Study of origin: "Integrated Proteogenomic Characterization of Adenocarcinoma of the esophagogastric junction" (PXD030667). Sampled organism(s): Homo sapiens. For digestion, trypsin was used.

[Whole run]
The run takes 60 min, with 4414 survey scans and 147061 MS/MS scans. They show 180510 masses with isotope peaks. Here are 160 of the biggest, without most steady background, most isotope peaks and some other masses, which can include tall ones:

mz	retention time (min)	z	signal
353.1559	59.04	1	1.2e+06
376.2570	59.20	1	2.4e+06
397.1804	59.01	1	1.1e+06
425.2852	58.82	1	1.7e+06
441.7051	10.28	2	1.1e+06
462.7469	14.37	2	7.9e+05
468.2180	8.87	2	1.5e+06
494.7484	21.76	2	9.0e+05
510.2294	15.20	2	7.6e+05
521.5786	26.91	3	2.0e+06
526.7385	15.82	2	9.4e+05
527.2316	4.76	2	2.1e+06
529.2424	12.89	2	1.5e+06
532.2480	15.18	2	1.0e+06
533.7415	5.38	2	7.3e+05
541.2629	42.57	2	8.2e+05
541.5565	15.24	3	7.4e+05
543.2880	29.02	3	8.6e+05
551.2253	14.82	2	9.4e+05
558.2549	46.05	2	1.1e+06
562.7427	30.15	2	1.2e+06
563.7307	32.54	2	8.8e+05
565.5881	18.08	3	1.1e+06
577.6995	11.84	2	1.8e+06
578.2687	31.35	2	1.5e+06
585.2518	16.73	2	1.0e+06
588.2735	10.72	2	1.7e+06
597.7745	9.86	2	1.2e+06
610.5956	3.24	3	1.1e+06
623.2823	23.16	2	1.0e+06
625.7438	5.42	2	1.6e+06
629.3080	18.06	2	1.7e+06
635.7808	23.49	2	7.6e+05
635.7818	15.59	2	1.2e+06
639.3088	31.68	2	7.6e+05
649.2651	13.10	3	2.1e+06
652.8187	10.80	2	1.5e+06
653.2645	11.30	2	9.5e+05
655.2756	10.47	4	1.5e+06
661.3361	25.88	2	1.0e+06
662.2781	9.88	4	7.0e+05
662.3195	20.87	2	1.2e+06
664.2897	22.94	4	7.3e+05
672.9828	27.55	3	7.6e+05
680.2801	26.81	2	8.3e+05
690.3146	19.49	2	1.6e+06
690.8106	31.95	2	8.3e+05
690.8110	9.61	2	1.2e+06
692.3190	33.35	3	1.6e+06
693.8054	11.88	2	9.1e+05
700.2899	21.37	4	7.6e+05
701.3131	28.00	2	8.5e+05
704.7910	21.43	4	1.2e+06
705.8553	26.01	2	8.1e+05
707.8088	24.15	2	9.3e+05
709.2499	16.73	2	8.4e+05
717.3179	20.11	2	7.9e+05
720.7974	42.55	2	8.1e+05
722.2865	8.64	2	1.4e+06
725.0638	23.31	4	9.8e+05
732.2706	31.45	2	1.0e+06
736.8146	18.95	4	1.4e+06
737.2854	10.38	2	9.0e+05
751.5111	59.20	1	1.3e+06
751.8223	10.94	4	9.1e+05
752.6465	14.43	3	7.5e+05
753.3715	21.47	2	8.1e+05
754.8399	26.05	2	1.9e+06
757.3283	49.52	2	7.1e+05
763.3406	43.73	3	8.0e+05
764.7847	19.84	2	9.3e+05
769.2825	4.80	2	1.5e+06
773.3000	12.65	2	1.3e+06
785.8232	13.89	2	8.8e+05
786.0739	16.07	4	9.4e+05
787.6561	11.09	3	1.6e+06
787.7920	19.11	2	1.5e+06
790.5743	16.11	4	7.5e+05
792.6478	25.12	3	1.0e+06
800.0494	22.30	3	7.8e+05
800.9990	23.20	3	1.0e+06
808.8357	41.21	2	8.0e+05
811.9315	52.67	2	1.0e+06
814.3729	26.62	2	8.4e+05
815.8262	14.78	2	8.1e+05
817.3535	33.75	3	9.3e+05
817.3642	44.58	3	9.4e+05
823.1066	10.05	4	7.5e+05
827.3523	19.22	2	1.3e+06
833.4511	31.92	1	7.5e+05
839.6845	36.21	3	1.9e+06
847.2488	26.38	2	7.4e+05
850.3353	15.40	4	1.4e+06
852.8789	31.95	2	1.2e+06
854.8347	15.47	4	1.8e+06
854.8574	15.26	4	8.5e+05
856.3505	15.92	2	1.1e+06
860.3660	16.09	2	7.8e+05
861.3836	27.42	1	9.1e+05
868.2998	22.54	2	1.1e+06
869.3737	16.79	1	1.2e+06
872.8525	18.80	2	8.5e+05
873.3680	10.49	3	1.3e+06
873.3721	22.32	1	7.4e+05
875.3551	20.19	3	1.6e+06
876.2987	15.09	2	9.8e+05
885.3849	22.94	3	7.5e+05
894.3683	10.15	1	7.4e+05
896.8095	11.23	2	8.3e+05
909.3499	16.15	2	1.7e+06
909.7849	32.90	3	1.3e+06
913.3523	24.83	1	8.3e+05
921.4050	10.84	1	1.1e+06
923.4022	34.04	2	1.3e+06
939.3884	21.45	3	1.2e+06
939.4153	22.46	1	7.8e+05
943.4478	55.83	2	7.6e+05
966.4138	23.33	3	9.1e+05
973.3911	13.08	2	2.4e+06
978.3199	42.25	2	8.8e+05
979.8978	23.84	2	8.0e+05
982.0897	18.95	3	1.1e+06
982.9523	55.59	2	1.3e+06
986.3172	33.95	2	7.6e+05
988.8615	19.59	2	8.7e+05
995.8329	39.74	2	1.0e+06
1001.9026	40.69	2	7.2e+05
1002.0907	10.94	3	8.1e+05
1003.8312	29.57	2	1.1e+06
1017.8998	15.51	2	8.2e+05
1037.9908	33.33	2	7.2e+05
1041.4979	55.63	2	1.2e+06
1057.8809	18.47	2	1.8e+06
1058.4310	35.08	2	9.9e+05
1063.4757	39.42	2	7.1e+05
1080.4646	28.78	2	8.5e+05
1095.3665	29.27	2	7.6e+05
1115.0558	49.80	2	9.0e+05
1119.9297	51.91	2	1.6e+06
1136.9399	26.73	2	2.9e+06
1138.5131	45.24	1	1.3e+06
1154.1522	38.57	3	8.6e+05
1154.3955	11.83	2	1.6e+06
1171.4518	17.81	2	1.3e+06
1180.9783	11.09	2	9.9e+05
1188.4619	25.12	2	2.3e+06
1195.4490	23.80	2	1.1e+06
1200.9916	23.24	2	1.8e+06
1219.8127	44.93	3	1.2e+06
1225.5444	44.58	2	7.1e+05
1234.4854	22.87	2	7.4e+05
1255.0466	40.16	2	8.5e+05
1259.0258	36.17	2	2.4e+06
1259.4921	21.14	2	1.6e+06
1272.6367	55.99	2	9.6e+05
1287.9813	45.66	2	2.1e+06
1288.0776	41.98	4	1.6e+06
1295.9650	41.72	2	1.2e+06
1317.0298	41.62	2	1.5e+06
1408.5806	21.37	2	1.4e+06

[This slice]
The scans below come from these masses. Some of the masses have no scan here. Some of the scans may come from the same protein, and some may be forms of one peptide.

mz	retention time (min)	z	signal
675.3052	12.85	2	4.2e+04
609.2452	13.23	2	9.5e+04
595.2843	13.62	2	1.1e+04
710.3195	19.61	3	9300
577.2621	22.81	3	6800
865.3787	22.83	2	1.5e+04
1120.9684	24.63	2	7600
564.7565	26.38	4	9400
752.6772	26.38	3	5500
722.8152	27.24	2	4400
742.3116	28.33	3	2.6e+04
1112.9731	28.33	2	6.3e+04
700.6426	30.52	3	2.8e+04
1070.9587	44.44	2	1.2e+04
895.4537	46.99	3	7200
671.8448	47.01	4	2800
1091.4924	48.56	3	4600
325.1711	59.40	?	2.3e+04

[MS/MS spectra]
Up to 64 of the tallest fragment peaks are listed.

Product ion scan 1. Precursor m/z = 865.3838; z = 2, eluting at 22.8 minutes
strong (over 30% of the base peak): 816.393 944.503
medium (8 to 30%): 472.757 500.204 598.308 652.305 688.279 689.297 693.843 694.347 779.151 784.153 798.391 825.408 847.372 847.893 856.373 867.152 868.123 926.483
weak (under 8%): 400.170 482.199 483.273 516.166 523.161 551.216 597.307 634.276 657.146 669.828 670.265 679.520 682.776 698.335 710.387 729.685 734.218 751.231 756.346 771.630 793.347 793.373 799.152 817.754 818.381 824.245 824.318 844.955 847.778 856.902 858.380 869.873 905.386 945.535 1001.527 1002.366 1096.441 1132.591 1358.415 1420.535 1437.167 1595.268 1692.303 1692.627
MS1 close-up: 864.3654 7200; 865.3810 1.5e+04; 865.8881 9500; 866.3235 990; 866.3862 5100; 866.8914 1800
Ion assignments: [(483.273, "y5+"), (597.307, "y7+ +GG"), (710.387, "y8+ +L"), (944.503, "y10+ +PH"), (472.757, "y10++"), (1132.591, "y12+ +ST"), (793.347, "y17++"), (693.843, "y16-H3PO4++"), (523.161, "b6-H2O+"), (500.204, "b7-H3PO4+"), (688.279, "b9-H3PO4+"), (1002.366, "b11-H2O+"), (652.305, "b16-H3PO4++"), (816.393, "p-H3PO4++"), (856.373, "p-H2O++"), (694.347, "y16-H3PO4++ isotope")]
Proposed peptide: SGTAS(ph)GGSTPHLGGPGPGR (0.45); SGTASGGST(ph)PHLGGPGPGR (0.15); S(ph)GTASGGSTPHLGGPGPGR (0.15); SGT(ph)ASGGSTPHLGGPGPGR (0.10)
The peaks do not settle the modification site.

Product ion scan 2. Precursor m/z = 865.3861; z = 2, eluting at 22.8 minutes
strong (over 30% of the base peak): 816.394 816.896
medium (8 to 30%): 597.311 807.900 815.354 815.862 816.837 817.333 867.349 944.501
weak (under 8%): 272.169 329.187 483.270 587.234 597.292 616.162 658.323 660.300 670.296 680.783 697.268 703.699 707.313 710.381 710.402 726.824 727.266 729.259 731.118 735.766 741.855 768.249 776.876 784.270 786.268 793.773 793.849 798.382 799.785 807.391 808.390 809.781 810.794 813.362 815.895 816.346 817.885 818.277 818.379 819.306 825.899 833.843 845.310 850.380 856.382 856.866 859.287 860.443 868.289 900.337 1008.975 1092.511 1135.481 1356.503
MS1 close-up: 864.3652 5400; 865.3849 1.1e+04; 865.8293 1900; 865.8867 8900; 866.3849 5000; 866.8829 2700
Ion assignments: [(329.187, "y3+ +PGR"), (483.270, "y5+ +PG"), (597.311, "y7+ +GG"), (710.402, "y8+ +L"), (944.501, "y10+ +PH"), (707.313, "y15++"), (786.268, "b9+"), (658.323, "y15-H3PO4++"), (813.362, "y18-NH3++"), (587.234, "b8-H2O+"), (768.249, "b9-H2O+"), (1092.511, "b13-H3PO4+"), (816.394, "p-H3PO4++"), (856.382, "p-H2O++"), (856.866, "p-NH3++"), (816.896, "p-H3PO4++ isotope")]
Proposed peptide: SGTASGGST(ph)PHLGGPGPGR (0.30); SGTAS(ph)GGSTPHLGGPGPGR (0.25); SGTASGGS(ph)TPHLGGPGPGR (0.25)
The peaks do not settle the modification site.

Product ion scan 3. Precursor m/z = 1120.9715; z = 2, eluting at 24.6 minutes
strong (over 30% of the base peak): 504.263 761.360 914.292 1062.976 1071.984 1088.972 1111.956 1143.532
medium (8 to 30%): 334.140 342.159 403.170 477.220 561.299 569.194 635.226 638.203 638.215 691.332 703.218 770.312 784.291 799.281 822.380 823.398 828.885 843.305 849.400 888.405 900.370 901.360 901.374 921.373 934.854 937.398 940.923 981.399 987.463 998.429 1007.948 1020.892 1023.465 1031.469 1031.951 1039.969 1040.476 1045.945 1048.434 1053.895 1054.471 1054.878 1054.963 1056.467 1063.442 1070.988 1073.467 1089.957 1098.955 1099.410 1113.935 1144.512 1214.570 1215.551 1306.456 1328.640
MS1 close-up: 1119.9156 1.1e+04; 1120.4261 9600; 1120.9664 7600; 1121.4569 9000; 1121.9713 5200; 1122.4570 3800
Ion assignments: [(504.263, "y4+"), (761.360, "y7+ +AAD"), (1143.532, "y11+"), (1214.570, "y12+ +A"), (334.140, "b3+ +VM(ox)S"), (799.281, "b7+"), (914.292, "b8+ +D"), (403.170, "b4-H2O+"), (638.215, "b6-CH4SO+"), (1071.984, "p-H3PO4++"), (1088.972, "p-CH4SO++"), (1111.956, "p-H2O++")]
Proposed peptide: VM(ox)SSS(ph)NPDLAGTHSAADEEVK (0.40); VM(ox)SS(ph)SNPDLAGTHSAADEEVK (0.40); VM(ox)S(ph)SSNPDLAGTHSAADEEVK (0.10)
The peaks do not settle the modification site.

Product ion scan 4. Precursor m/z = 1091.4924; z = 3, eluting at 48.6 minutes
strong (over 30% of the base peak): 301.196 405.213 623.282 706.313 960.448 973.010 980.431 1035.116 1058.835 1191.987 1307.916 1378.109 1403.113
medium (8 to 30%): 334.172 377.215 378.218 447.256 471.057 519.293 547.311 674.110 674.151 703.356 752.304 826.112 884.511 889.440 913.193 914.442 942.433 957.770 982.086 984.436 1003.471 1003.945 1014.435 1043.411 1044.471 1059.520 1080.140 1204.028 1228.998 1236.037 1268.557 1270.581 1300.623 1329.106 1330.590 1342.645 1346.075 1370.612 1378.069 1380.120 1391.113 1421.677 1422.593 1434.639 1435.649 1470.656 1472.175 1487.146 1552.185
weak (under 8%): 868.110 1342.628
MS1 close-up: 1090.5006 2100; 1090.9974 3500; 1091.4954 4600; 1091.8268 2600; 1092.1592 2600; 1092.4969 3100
Ion assignments: -
Proposed peptide: not identified

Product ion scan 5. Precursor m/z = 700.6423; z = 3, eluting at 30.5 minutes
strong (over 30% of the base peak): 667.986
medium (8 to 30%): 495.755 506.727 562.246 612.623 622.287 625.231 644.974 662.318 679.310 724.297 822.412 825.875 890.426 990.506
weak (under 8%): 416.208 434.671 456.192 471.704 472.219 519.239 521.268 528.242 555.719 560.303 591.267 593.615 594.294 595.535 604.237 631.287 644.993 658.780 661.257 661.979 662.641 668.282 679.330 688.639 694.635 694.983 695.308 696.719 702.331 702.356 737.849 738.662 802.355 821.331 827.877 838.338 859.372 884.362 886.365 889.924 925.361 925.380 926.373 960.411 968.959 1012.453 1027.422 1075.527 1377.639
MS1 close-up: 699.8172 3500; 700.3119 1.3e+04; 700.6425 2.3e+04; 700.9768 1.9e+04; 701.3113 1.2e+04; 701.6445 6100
Ion assignments: [(822.412, "y7+"), (990.506, "y9+ +PA"), (495.755, "y9++"), (825.875, "y14++"), (889.924, "y15++ +K"), (593.615, "y15+++"), (612.623, "y16+++ +G"), (644.974, "y17+++ +P"), (555.719, "b9++"), (604.237, "b10++ +P"), (884.362, "b8-H3PO4+"), (1012.453, "b9-H3PO4+"), (506.727, "b9-H3PO4++"), (667.986, "p-H3PO4+++"), (694.635, "p-H2O+++"), (694.983, "p-NH3+++"), (890.426, "y15++ isotope")]
Proposed peptide: S(ph)PGKC(cam)DQEKPAPSFAC(cam)LK (0.90)

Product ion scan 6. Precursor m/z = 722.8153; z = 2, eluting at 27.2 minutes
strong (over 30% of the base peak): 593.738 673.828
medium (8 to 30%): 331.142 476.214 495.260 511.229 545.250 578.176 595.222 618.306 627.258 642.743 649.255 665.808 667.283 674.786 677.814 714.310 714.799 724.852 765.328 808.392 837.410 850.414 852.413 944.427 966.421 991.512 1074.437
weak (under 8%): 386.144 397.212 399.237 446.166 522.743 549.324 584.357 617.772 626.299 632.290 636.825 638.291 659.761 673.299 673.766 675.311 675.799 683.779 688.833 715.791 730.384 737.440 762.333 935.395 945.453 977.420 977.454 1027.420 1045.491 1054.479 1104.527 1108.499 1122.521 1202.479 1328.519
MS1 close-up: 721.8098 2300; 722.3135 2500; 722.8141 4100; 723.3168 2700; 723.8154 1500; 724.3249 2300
Ion assignments: [(511.229, "y4+"), (850.414, "y7+ +PEI"), (1074.437, "y9+ +GS(ph)"), (1202.479, "y10+ +Q"), (595.222, "b5+"), (1104.527, "y10-H3PO4+"), (673.828, "p-H3PO4++"), (714.310, "p-NH3++"), (331.142, "internal-IC(cam)G")]
Proposed peptide: KNQGS(ph)PEIC(cam)GFK (0.90)

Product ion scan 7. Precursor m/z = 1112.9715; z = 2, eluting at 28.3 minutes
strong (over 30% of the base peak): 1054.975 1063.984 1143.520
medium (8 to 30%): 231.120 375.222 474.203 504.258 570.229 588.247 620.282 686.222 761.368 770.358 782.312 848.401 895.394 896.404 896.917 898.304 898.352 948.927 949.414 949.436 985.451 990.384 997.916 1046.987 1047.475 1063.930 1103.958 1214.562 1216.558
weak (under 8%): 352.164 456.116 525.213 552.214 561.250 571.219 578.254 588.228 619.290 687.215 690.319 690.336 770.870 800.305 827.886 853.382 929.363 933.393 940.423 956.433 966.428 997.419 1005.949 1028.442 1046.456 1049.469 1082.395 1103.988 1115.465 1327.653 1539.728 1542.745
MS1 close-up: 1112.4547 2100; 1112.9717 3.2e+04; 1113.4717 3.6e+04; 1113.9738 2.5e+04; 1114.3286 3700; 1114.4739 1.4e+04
Ion assignments: [(375.222, "y3+ +EVK"), (504.258, "y4+ +E"), (619.290, "y5+ +D"), (690.336, "y6+ +A"), (761.368, "y7+ +A"), (848.401, "y8+ +S"), (985.451, "y9+ +H"), (1143.520, "y11+ +GT"), (1214.562, "y12+ +A"), (1327.653, "y13+ +L"), (1539.728, "y15+ +PD"), (770.358, "y15++"), (997.916, "y19++"), (231.120, "b2+ +VM"), (686.222, "b6+"), (898.304, "b8+ +PD"), (990.384, "b19++"), (948.927, "y19-H3PO4++"), (474.203, "b5-H3PO4+"), (588.247, "b6-H3PO4+"), (1063.984, "p-H3PO4++"), (1103.958, "p-H2O++"), (949.436, "y19-H3PO4++ isotope")]
Proposed peptide: VMSSS(ph)NPDLAGTHSAADEEVK (0.55); VMSS(ph)SNPDLAGTHSAADEEVK (0.25); VMS(ph)SSNPDLAGTHSAADEEVK (0.20)
The peaks do not settle the modification site.

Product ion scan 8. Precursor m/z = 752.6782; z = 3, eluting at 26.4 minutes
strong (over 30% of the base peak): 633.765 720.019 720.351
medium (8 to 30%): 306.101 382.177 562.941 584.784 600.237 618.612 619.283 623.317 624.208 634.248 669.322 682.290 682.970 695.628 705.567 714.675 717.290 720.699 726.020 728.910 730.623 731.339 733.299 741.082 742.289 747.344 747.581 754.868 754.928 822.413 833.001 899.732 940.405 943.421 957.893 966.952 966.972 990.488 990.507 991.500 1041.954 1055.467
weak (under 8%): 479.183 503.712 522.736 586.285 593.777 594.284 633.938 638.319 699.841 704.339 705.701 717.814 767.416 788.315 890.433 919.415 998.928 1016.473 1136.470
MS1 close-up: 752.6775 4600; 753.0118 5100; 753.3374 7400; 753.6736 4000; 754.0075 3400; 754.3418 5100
Against scan 5, the neutral mass is about 156.11 Da heavier. Recurring here: scan 5's y7+ and y9+. Moved by the same mass, divided by the ion's charge: that scan's b9++ to 633.765 (b10++ here), b10++ to 682.290 (b11++ here).
Ion assignments: [(822.413, "y7+"), (990.507, "y9+ +PA"), (966.972, "y17++"), (633.765, "b10++"), (682.290, "b11++ +P"), (717.814, "b12++ +A"), (998.928, "b17++"), (1055.467, "b18++ +L"), (1041.954, "y18-NH3++"), (306.101, "b2-H2O+"), (584.784, "b10-H3PO4++"), (720.019, "p-H3PO4+++"), (720.351, "p-H3PO4+++ isotope")]
Proposed peptide: RS(ph)PGKC(cam)DQEKPAPSFAC(cam)LK (0.90)

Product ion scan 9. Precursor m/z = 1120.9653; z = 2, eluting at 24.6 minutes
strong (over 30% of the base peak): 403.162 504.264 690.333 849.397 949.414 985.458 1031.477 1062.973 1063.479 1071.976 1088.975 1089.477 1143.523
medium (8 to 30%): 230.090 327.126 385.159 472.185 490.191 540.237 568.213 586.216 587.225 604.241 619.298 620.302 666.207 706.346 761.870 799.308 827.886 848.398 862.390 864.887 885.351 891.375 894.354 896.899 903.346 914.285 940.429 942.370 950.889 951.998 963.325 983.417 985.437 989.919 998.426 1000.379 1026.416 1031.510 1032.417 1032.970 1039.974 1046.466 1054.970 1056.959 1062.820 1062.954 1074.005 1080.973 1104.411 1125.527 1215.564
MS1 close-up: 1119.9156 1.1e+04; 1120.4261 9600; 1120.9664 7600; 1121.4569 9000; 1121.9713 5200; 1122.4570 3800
Ion assignments: [(504.264, "y4+"), (619.298, "y5+ +D"), (690.333, "y6+ +A"), (848.398, "y8+ +SA"), (985.458, "y9+ +H"), (1143.523, "y11+ +GT"), (914.285, "b8+"), (1125.527, "y11-H2O+"), (862.390, "y17-NH3++"), (403.162, "b4-H3PO4+"), (490.191, "b5-H3PO4+"), (604.241, "b6-H3PO4+"), (1071.976, "p-H3PO4++"), (1088.975, "p-CH4SO++"), (327.126, "internal-NPD"), (1089.477, "p-CH4SO++ isotope")]
Proposed peptide: VM(ox)SS(ph)SNPDLAGTHSAADEEVK (0.50); VM(ox)SSS(ph)NPDLAGTHSAADEEVK (0.30); VM(ox)S(ph)SSNPDLAGTHSAADEEVK (0.20)
The peaks do not settle the modification site.

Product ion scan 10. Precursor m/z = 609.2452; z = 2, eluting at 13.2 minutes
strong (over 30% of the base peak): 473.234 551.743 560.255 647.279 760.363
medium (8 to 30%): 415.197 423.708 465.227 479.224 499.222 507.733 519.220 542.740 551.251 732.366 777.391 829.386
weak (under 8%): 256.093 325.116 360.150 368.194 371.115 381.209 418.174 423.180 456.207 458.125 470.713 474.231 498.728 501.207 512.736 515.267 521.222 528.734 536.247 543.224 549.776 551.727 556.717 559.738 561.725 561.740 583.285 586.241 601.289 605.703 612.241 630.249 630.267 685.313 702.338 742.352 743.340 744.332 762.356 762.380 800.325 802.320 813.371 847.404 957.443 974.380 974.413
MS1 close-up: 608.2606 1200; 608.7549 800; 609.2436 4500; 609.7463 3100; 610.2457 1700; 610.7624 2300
Ion assignments: [(458.125, "y4+"), (418.174, "b3+ +KC(cam)E"), (519.220, "b4+ +T"), (647.279, "b5+ +Q"), (760.363, "b6+ +L"), (556.717, "b9++ +S(ph)QG"), (360.150, "y4-H3PO4+"), (473.234, "y5-H3PO4+"), (601.289, "y6-H3PO4+"), (702.338, "y7-H3PO4+"), (501.207, "b4-H2O+"), (630.249, "b5-NH3+"), (742.352, "b6-H2O+"), (743.340, "b6-NH3+"), (829.386, "b7-H3PO4+"), (415.197, "b7-H3PO4++"), (957.443, "b8-H3PO4+"), (479.224, "b8-H3PO4++"), (507.733, "b9-H3PO4++"), (732.366, "a6+"), (560.255, "p-H3PO4++")]
Proposed peptide: KC(cam)ETQLS(ph)QGS (0.98)

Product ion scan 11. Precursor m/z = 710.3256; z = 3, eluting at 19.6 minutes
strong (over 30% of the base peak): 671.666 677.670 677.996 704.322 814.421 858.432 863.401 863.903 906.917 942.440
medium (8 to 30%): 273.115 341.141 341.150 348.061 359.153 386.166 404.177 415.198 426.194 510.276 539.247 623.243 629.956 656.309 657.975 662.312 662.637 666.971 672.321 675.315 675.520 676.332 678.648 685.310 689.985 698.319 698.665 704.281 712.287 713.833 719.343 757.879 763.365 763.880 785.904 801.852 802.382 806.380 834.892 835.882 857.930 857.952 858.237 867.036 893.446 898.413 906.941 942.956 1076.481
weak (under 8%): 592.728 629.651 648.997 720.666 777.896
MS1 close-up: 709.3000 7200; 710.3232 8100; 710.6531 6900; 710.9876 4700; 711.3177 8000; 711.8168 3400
Ion assignments: [(1076.481, "y11+"), (806.380, "y16++"), (834.892, "y17++ +G"), (863.401, "y18++ +G"), (906.917, "y19++ +S"), (942.440, "y20++ +A"), (662.312, "y21+++ +T"), (404.177, "b5+"), (785.904, "y17-H3PO4++"), (814.421, "y18-H3PO4++"), (857.930, "y19-H3PO4++"), (893.446, "y20-H3PO4++"), (386.166, "b5-H2O+"), (677.670, "p-H3PO4+++"), (704.322, "p-H2O+++"), (273.115, "internal-ASGG"), (863.903, "y18++ isotope")]
Proposed peptide: SGTASGGSTPHLGGPGPGRPS(ph)SK (0.45); SGTASGGSTPHLGGPGPGRPSS(ph)K (0.45)
The peaks do not settle the modification site.

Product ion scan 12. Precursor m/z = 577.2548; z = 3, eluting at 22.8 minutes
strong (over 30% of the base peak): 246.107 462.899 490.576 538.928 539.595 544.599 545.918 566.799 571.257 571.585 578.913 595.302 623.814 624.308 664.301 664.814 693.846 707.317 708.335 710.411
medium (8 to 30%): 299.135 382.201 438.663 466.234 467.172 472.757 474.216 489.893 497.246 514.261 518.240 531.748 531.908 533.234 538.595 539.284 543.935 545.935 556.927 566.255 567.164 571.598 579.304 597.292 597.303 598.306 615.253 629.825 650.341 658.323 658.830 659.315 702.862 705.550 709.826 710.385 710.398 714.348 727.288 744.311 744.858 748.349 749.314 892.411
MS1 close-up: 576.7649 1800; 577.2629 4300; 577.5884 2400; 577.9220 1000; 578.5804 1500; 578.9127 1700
Ion assignments: [(597.303, "y7+"), (710.398, "y8+ +L"), (472.757, "y10++ +PH"), (566.799, "y12++ +ST"), (595.302, "y13++ +G"), (623.814, "y14++ +G"), (707.317, "y15++ +S(ph)"), (246.107, "b3+ +SGT"), (466.234, "y5-NH3+"), (658.323, "y15-H3PO4++"), (693.846, "y16-H3PO4++"), (299.135, "b4-H2O+"), (518.240, "b12-H3PO4++"), (615.253, "b14-H2O++"), (544.599, "p-H3PO4+++"), (571.257, "p-H2O+++"), (571.585, "p-NH3+++"), (658.830, "y15-H3PO4++ isotope")]
Proposed peptide: SGTAS(ph)GGSTPHLGGPGPGR (0.85)

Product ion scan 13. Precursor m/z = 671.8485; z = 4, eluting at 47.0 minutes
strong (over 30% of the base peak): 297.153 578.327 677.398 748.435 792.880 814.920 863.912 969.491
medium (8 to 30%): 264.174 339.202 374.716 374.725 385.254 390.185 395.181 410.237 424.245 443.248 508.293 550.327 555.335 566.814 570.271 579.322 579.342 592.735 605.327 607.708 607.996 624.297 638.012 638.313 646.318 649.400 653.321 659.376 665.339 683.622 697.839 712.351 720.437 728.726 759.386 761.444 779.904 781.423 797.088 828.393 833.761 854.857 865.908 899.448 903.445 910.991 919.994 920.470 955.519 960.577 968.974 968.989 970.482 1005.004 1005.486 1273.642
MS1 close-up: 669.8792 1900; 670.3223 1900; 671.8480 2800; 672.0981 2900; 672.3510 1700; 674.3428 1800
Ion assignments: [(385.254, "y3+ +PLR"), (1273.642, "y11+"), (792.880, "y14++ +SSH"), (828.393, "y15++ +A"), (863.912, "y16++ +A"), (920.470, "y17++ +I"), (968.989, "y18++ +P"), (646.318, "y18+++"), (297.153, "b3+ +PAQ"), (410.237, "b4+ +L"), (578.327, "b6+ +PA"), (677.398, "b7+ +V"), (748.435, "b8+ +A"), (555.335, "y5-H3PO4+"), (919.994, "y18-H3PO4++"), (955.519, "y19-H3PO4++"), (659.376, "b7-H2O+"), (814.920, "b17-NH3++"), (649.400, "a7+"), (720.437, "a8+"), (339.202, "internal-QLP")]
Proposed peptide: PAQLPAVAPIAASSHPHSSVITS(ph)PLR (0.50); PAQLPAVAPIAASSHPHSS(ph)VITSPLR (0.15); PAQLPAVAPIAASSHPHSSVIT(ph)SPLR (0.10); PAQLPAVAPIAASSHPHS(ph)SVITSPLR (0.10)
The peaks do not settle the modification site.

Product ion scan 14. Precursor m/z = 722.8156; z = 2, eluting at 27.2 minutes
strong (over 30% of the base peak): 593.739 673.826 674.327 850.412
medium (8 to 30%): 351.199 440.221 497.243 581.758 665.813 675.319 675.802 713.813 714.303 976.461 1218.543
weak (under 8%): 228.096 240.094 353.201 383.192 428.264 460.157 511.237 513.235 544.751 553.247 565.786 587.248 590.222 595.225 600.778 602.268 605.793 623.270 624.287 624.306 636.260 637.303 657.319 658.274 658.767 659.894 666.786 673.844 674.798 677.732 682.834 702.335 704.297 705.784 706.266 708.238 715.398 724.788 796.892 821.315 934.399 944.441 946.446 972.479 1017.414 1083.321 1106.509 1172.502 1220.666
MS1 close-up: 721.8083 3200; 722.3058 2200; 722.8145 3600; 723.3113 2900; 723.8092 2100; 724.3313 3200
Same precursor as scan 6 and at about the same time. Recurring here: that scan's b5+, y4+ and y7+.
Ion assignments: [(351.199, "y3+ +GFK"), (511.237, "y4+ +C(cam)"), (624.306, "y5+ +I"), (850.412, "y7+ +PE"), (1017.414, "y8+ +S(ph)"), (658.767, "y11++ +NQG"), (595.225, "b5+"), (821.315, "b7+ +PE"), (934.399, "b8+ +I"), (976.461, "y9-H3PO4+"), (1218.543, "y11-H3PO4+"), (497.243, "b5-H3PO4+"), (600.778, "b11-H3PO4++"), (673.826, "p-H3PO4++"), (713.813, "p-H2O++"), (714.303, "p-NH3++"), (674.327, "p-H3PO4++ isotope")]
Proposed peptide: KNQGS(ph)PEIC(cam)GFK (0.99)

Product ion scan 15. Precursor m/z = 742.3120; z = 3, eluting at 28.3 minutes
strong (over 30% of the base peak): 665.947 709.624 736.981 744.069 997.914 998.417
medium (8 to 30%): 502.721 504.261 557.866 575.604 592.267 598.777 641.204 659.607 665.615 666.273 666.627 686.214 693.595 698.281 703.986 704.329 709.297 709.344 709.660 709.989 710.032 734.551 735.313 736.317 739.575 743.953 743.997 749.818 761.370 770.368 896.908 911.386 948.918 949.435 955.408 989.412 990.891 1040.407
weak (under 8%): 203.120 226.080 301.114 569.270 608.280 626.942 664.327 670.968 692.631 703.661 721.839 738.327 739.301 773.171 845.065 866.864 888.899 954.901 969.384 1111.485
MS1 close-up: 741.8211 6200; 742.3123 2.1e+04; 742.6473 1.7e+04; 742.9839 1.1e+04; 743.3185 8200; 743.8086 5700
Ion assignments: [(504.261, "y4+"), (761.370, "y7+ +AAD"), (664.327, "y13++"), (721.839, "y14++ +D"), (770.368, "y15++ +P"), (997.914, "y19++"), (665.615, "y19+++"), (709.297, "y20+++ +M"), (686.214, "b6+"), (598.777, "y12-H2O++"), (948.918, "y19-H3PO4++"), (989.412, "y19-NH3++"), (203.120, "a2+"), (709.660, "p-H3PO4+++"), (736.317, "p-H2O+++"), (709.989, "p-H3PO4+++ isotope"), (998.417, "y19++ isotope")]
Proposed peptide: VMSSS(ph)NPDLAGTHSAADEEVK (0.40); VMSS(ph)SNPDLAGTHSAADEEVK (0.25); VMS(ph)SSNPDLAGTHSAADEEVK (0.20)
The peaks do not settle the modification site.

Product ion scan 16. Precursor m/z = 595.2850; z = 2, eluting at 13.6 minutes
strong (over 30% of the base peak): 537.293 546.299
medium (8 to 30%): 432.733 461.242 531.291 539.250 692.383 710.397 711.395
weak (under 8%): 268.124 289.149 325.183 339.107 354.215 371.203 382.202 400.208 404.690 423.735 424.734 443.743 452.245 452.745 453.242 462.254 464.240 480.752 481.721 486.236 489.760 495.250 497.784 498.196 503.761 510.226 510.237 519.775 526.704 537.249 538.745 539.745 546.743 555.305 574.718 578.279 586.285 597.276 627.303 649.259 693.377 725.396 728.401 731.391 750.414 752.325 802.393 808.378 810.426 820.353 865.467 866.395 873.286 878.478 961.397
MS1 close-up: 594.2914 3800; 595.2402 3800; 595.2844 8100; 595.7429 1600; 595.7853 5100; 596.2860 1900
Ion assignments: [(498.196, "y4+"), (808.378, "y7+ +PGR"), (404.690, "y7++"), (481.721, "y9++ +PG"), (510.237, "y10++ +G"), (538.745, "y11++ +G"), (325.183, "b4+"), (382.202, "b5+ +G"), (692.383, "b8+ +PGR"), (710.397, "y7-H3PO4+"), (432.733, "y9-H3PO4++"), (489.760, "y11-H3PO4++"), (461.242, "b6-H2O+"), (354.215, "a5+"), (546.299, "p-H3PO4++"), (586.285, "p-H2O++")]
Proposed peptide: LGGPGPGRPSS(ph)K (0.60); LGGPGPGRPS(ph)SK (0.35)
The peaks do not settle the modification site.

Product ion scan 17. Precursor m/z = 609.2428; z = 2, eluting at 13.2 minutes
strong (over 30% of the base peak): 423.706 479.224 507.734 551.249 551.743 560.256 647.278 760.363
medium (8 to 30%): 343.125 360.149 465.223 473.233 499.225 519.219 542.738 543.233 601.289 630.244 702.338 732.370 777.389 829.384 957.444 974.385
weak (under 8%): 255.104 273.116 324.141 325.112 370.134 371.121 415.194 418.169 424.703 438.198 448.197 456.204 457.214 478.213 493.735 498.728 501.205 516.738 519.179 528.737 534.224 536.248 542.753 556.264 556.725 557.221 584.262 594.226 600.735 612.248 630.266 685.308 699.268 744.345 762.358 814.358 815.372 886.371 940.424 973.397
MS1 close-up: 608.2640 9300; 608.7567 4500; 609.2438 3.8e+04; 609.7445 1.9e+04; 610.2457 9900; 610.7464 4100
The same precursor as scan 10 and at about the same time. Shared peaks include that scan's b3+, b4+, b5+, b6+ and b9++.
Ion assignments: [(699.268, "y6+"), (418.169, "b3+ +KC(cam)E"), (519.219, "b4+ +T"), (647.278, "b5+ +Q"), (324.141, "b5++"), (760.363, "b6+ +L"), (556.725, "b9++ +S(ph)QG"), (273.116, "y3-H2O+"), (360.149, "y4-H3PO4+"), (473.233, "y5-H3PO4+"), (601.289, "y6-H3PO4+"), (702.338, "y7-H3PO4+"), (501.205, "b4-H2O+"), (630.244, "b5-NH3+"), (829.384, "b7-H3PO4+"), (415.194, "b7-H3PO4++"), (957.444, "b8-H3PO4+"), (479.224, "b8-H3PO4++"), (507.734, "b9-H3PO4++"), (732.370, "a6+"), (560.256, "p-H3PO4++"), (600.735, "p-NH3++")]
Proposed peptide: KC(cam)ETQLS(ph)QGS (0.99)

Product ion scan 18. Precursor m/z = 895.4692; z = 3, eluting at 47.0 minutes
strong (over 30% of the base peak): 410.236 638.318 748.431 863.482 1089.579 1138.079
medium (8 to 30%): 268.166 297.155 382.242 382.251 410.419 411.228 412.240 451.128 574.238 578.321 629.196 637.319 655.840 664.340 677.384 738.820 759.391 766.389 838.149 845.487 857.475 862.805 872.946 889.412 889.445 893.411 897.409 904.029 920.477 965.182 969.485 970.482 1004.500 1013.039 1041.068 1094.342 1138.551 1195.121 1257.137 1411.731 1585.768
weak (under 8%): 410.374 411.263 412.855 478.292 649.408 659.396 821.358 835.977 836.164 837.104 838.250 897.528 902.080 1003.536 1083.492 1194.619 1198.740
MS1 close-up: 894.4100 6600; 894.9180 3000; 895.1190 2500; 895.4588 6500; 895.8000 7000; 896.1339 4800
Ion assignments: [(766.389, "y6+"), (637.319, "y11++"), (1004.500, "y19++"), (1138.079, "y22++ +PAV"), (1194.619, "y23++ +L"), (297.155, "b3+ +PAQ"), (410.236, "b4+ +L"), (578.321, "b6+ +PA"), (748.431, "b8+ +VA"), (845.487, "b9+ +P"), (659.396, "b7-H2O+"), (382.242, "a4+"), (862.805, "p-H3PO4+++"), (268.166, "internal-PAV")]
Proposed peptide: PAQLPAVAPIAASSHPHSSVITS(ph)PLR (0.65); PAQLPAVAPIAASSHPHS(ph)SVITSPLR (0.10); PAQLPAVAPIAASSHPHSS(ph)VITSPLR (0.10); PAQLPAVAPIAASSHPHSSVIT(ph)SPLR (0.05)
The peaks do not settle the modification site.

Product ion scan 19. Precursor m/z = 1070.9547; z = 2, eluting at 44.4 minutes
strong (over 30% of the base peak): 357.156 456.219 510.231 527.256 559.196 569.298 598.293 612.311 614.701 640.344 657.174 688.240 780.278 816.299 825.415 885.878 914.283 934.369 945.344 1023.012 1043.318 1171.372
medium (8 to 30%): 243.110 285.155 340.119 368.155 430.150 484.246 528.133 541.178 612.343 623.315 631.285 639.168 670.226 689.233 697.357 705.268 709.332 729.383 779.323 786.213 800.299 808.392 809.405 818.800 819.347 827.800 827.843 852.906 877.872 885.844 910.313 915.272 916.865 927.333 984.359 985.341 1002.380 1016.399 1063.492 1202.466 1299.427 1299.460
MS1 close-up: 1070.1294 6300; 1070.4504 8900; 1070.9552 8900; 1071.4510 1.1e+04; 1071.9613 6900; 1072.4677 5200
Ion assignments: [(729.383, "y7+"), (528.133, "b5+"), (657.174, "b6+ +E"), (786.213, "b7+ +E"), (914.283, "b8+ +Q"), (1043.318, "b9+ +E"), (1171.372, "b11+ +GA"), (1299.427, "b13+ +GA"), (430.150, "b5-H3PO4+"), (559.196, "b6-H3PO4+"), (639.168, "b6-H2O+"), (688.240, "b7-H3PO4+"), (816.299, "b8-H3PO4+"), (945.344, "b9-H3PO4+"), (285.155, "internal-NVA"), (456.219, "internal-NQNV")]
Proposed peptide: TSGS(ph)DEEQEGAGAINQNVALA (0.35); TS(ph)GSDEEQEGAGAINQNVALA (0.30); T(ph)SGSDEEQEGAGAINQNVALA (0.25)
The peaks do not settle the modification site.

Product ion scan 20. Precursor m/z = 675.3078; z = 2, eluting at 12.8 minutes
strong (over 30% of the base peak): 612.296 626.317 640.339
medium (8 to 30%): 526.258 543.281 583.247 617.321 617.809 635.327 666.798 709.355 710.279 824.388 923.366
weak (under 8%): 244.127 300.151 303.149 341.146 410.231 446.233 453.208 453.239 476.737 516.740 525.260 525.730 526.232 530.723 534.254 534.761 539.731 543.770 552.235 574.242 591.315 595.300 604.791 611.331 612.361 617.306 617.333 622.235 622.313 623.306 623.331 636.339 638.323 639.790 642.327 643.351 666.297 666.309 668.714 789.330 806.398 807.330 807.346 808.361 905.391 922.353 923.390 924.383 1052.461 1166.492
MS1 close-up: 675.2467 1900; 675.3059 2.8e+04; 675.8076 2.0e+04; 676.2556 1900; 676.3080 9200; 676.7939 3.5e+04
Ion assignments: [(446.233, "y4+"), (640.339, "y6+ +PP"), (807.346, "y7+ +S(ph)"), (922.353, "y8+ +D"), (525.730, "y9++ +K"), (583.247, "y10++ +D"), (639.790, "y11++ +L"), (300.151, "b3+ +ALD"), (543.281, "b5+ +KD"), (710.279, "b6+ +S(ph)"), (807.330, "b7+ +P"), (623.306, "y6-NH3+"), (824.388, "y8-H3PO4+"), (476.737, "y9-H3PO4++"), (534.254, "y10-H3PO4++"), (574.242, "y10-H2O++"), (525.260, "b5-H2O+"), (526.258, "b5-NH3+"), (612.296, "b6-H3PO4+"), (709.355, "b7-H3PO4+"), (789.330, "b7-H2O+"), (806.398, "b8-H3PO4+"), (626.317, "p-H3PO4++"), (666.309, "p-H2O++"), (666.798, "p-NH3++"), (244.127, "internal-DK")]
Proposed peptide: ALDKDS(ph)PPPSSR (0.99)

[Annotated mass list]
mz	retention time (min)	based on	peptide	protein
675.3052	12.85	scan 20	ALDKDS(ph)PPPSSR	BCL11B
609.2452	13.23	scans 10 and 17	KC(cam)ETQLS(ph)QGS	DOCK8
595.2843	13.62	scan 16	LGGPGPGRPSS(ph)K (site uncertain)	BCL11B
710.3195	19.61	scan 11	SGTASGGSTPHLGGPGPGRPS(ph)SK (site uncertain)	BCL11B
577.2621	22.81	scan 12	SGTAS(ph)GGSTPHLGGPGPGR	BCL11B
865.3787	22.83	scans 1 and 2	SGTAS(ph)GGSTPHLGGPGPGR (site uncertain)	BCL11B
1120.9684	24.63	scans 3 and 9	VM(ox)SS(ph)SNPDLAGTHSAADEEVK (site uncertain)	DOCK8
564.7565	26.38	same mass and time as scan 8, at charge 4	RS(ph)PGKC(cam)DQEKPAPSFAC(cam)LK	CDR2
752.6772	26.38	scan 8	RS(ph)PGKC(cam)DQEKPAPSFAC(cam)LK	CDR2
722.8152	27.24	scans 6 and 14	KNQGS(ph)PEIC(cam)GFK	DOCK8
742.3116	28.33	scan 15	VMSSS(ph)NPDLAGTHSAADEEVK (site uncertain)	DOCK8
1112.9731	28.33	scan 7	VMSSS(ph)NPDLAGTHSAADEEVK (site uncertain)	DOCK8
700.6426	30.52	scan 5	S(ph)PGKC(cam)DQEKPAPSFAC(cam)LK	CDR2
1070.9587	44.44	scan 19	TSGS(ph)DEEQEGAGAINQNVALA (site uncertain)	DOCK8
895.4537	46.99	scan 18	PAQLPAVAPIAASSHPHSSVITS(ph)PLR (site uncertain)	BCL11B
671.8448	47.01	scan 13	PAQLPAVAPIAASSHPHSSVITS(ph)PLR (site uncertain)	BCL11B
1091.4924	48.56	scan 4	not assigned	-
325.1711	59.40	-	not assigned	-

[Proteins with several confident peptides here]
- Scans 1, 11, 12, 13, 16, 18 and 20: 5 peptides of B-cell lymphoma/leukemia 11B (BCL11B, Q9C0K0). These scans cover residues 92-103, 147-172 and 768-790 of its 894 residues. Scan 2 may belong here too.
- Scans 3, 6, 7, 9, 10, 14, 15, 17 and 19: 4 peptides of Dedicator of cytokinesis protein 8 (DOCK8, Q8NF50). These scans cover residues 135-146, 900-920, 1242-1262 and 2090-2099 of its 2099 residues.
- Scans 5 and 8: 2 peptides of Cerebellar degeneration-related protein 2 (CDR2, Q01850). These scans cover residues 144-162 of its 454 residues.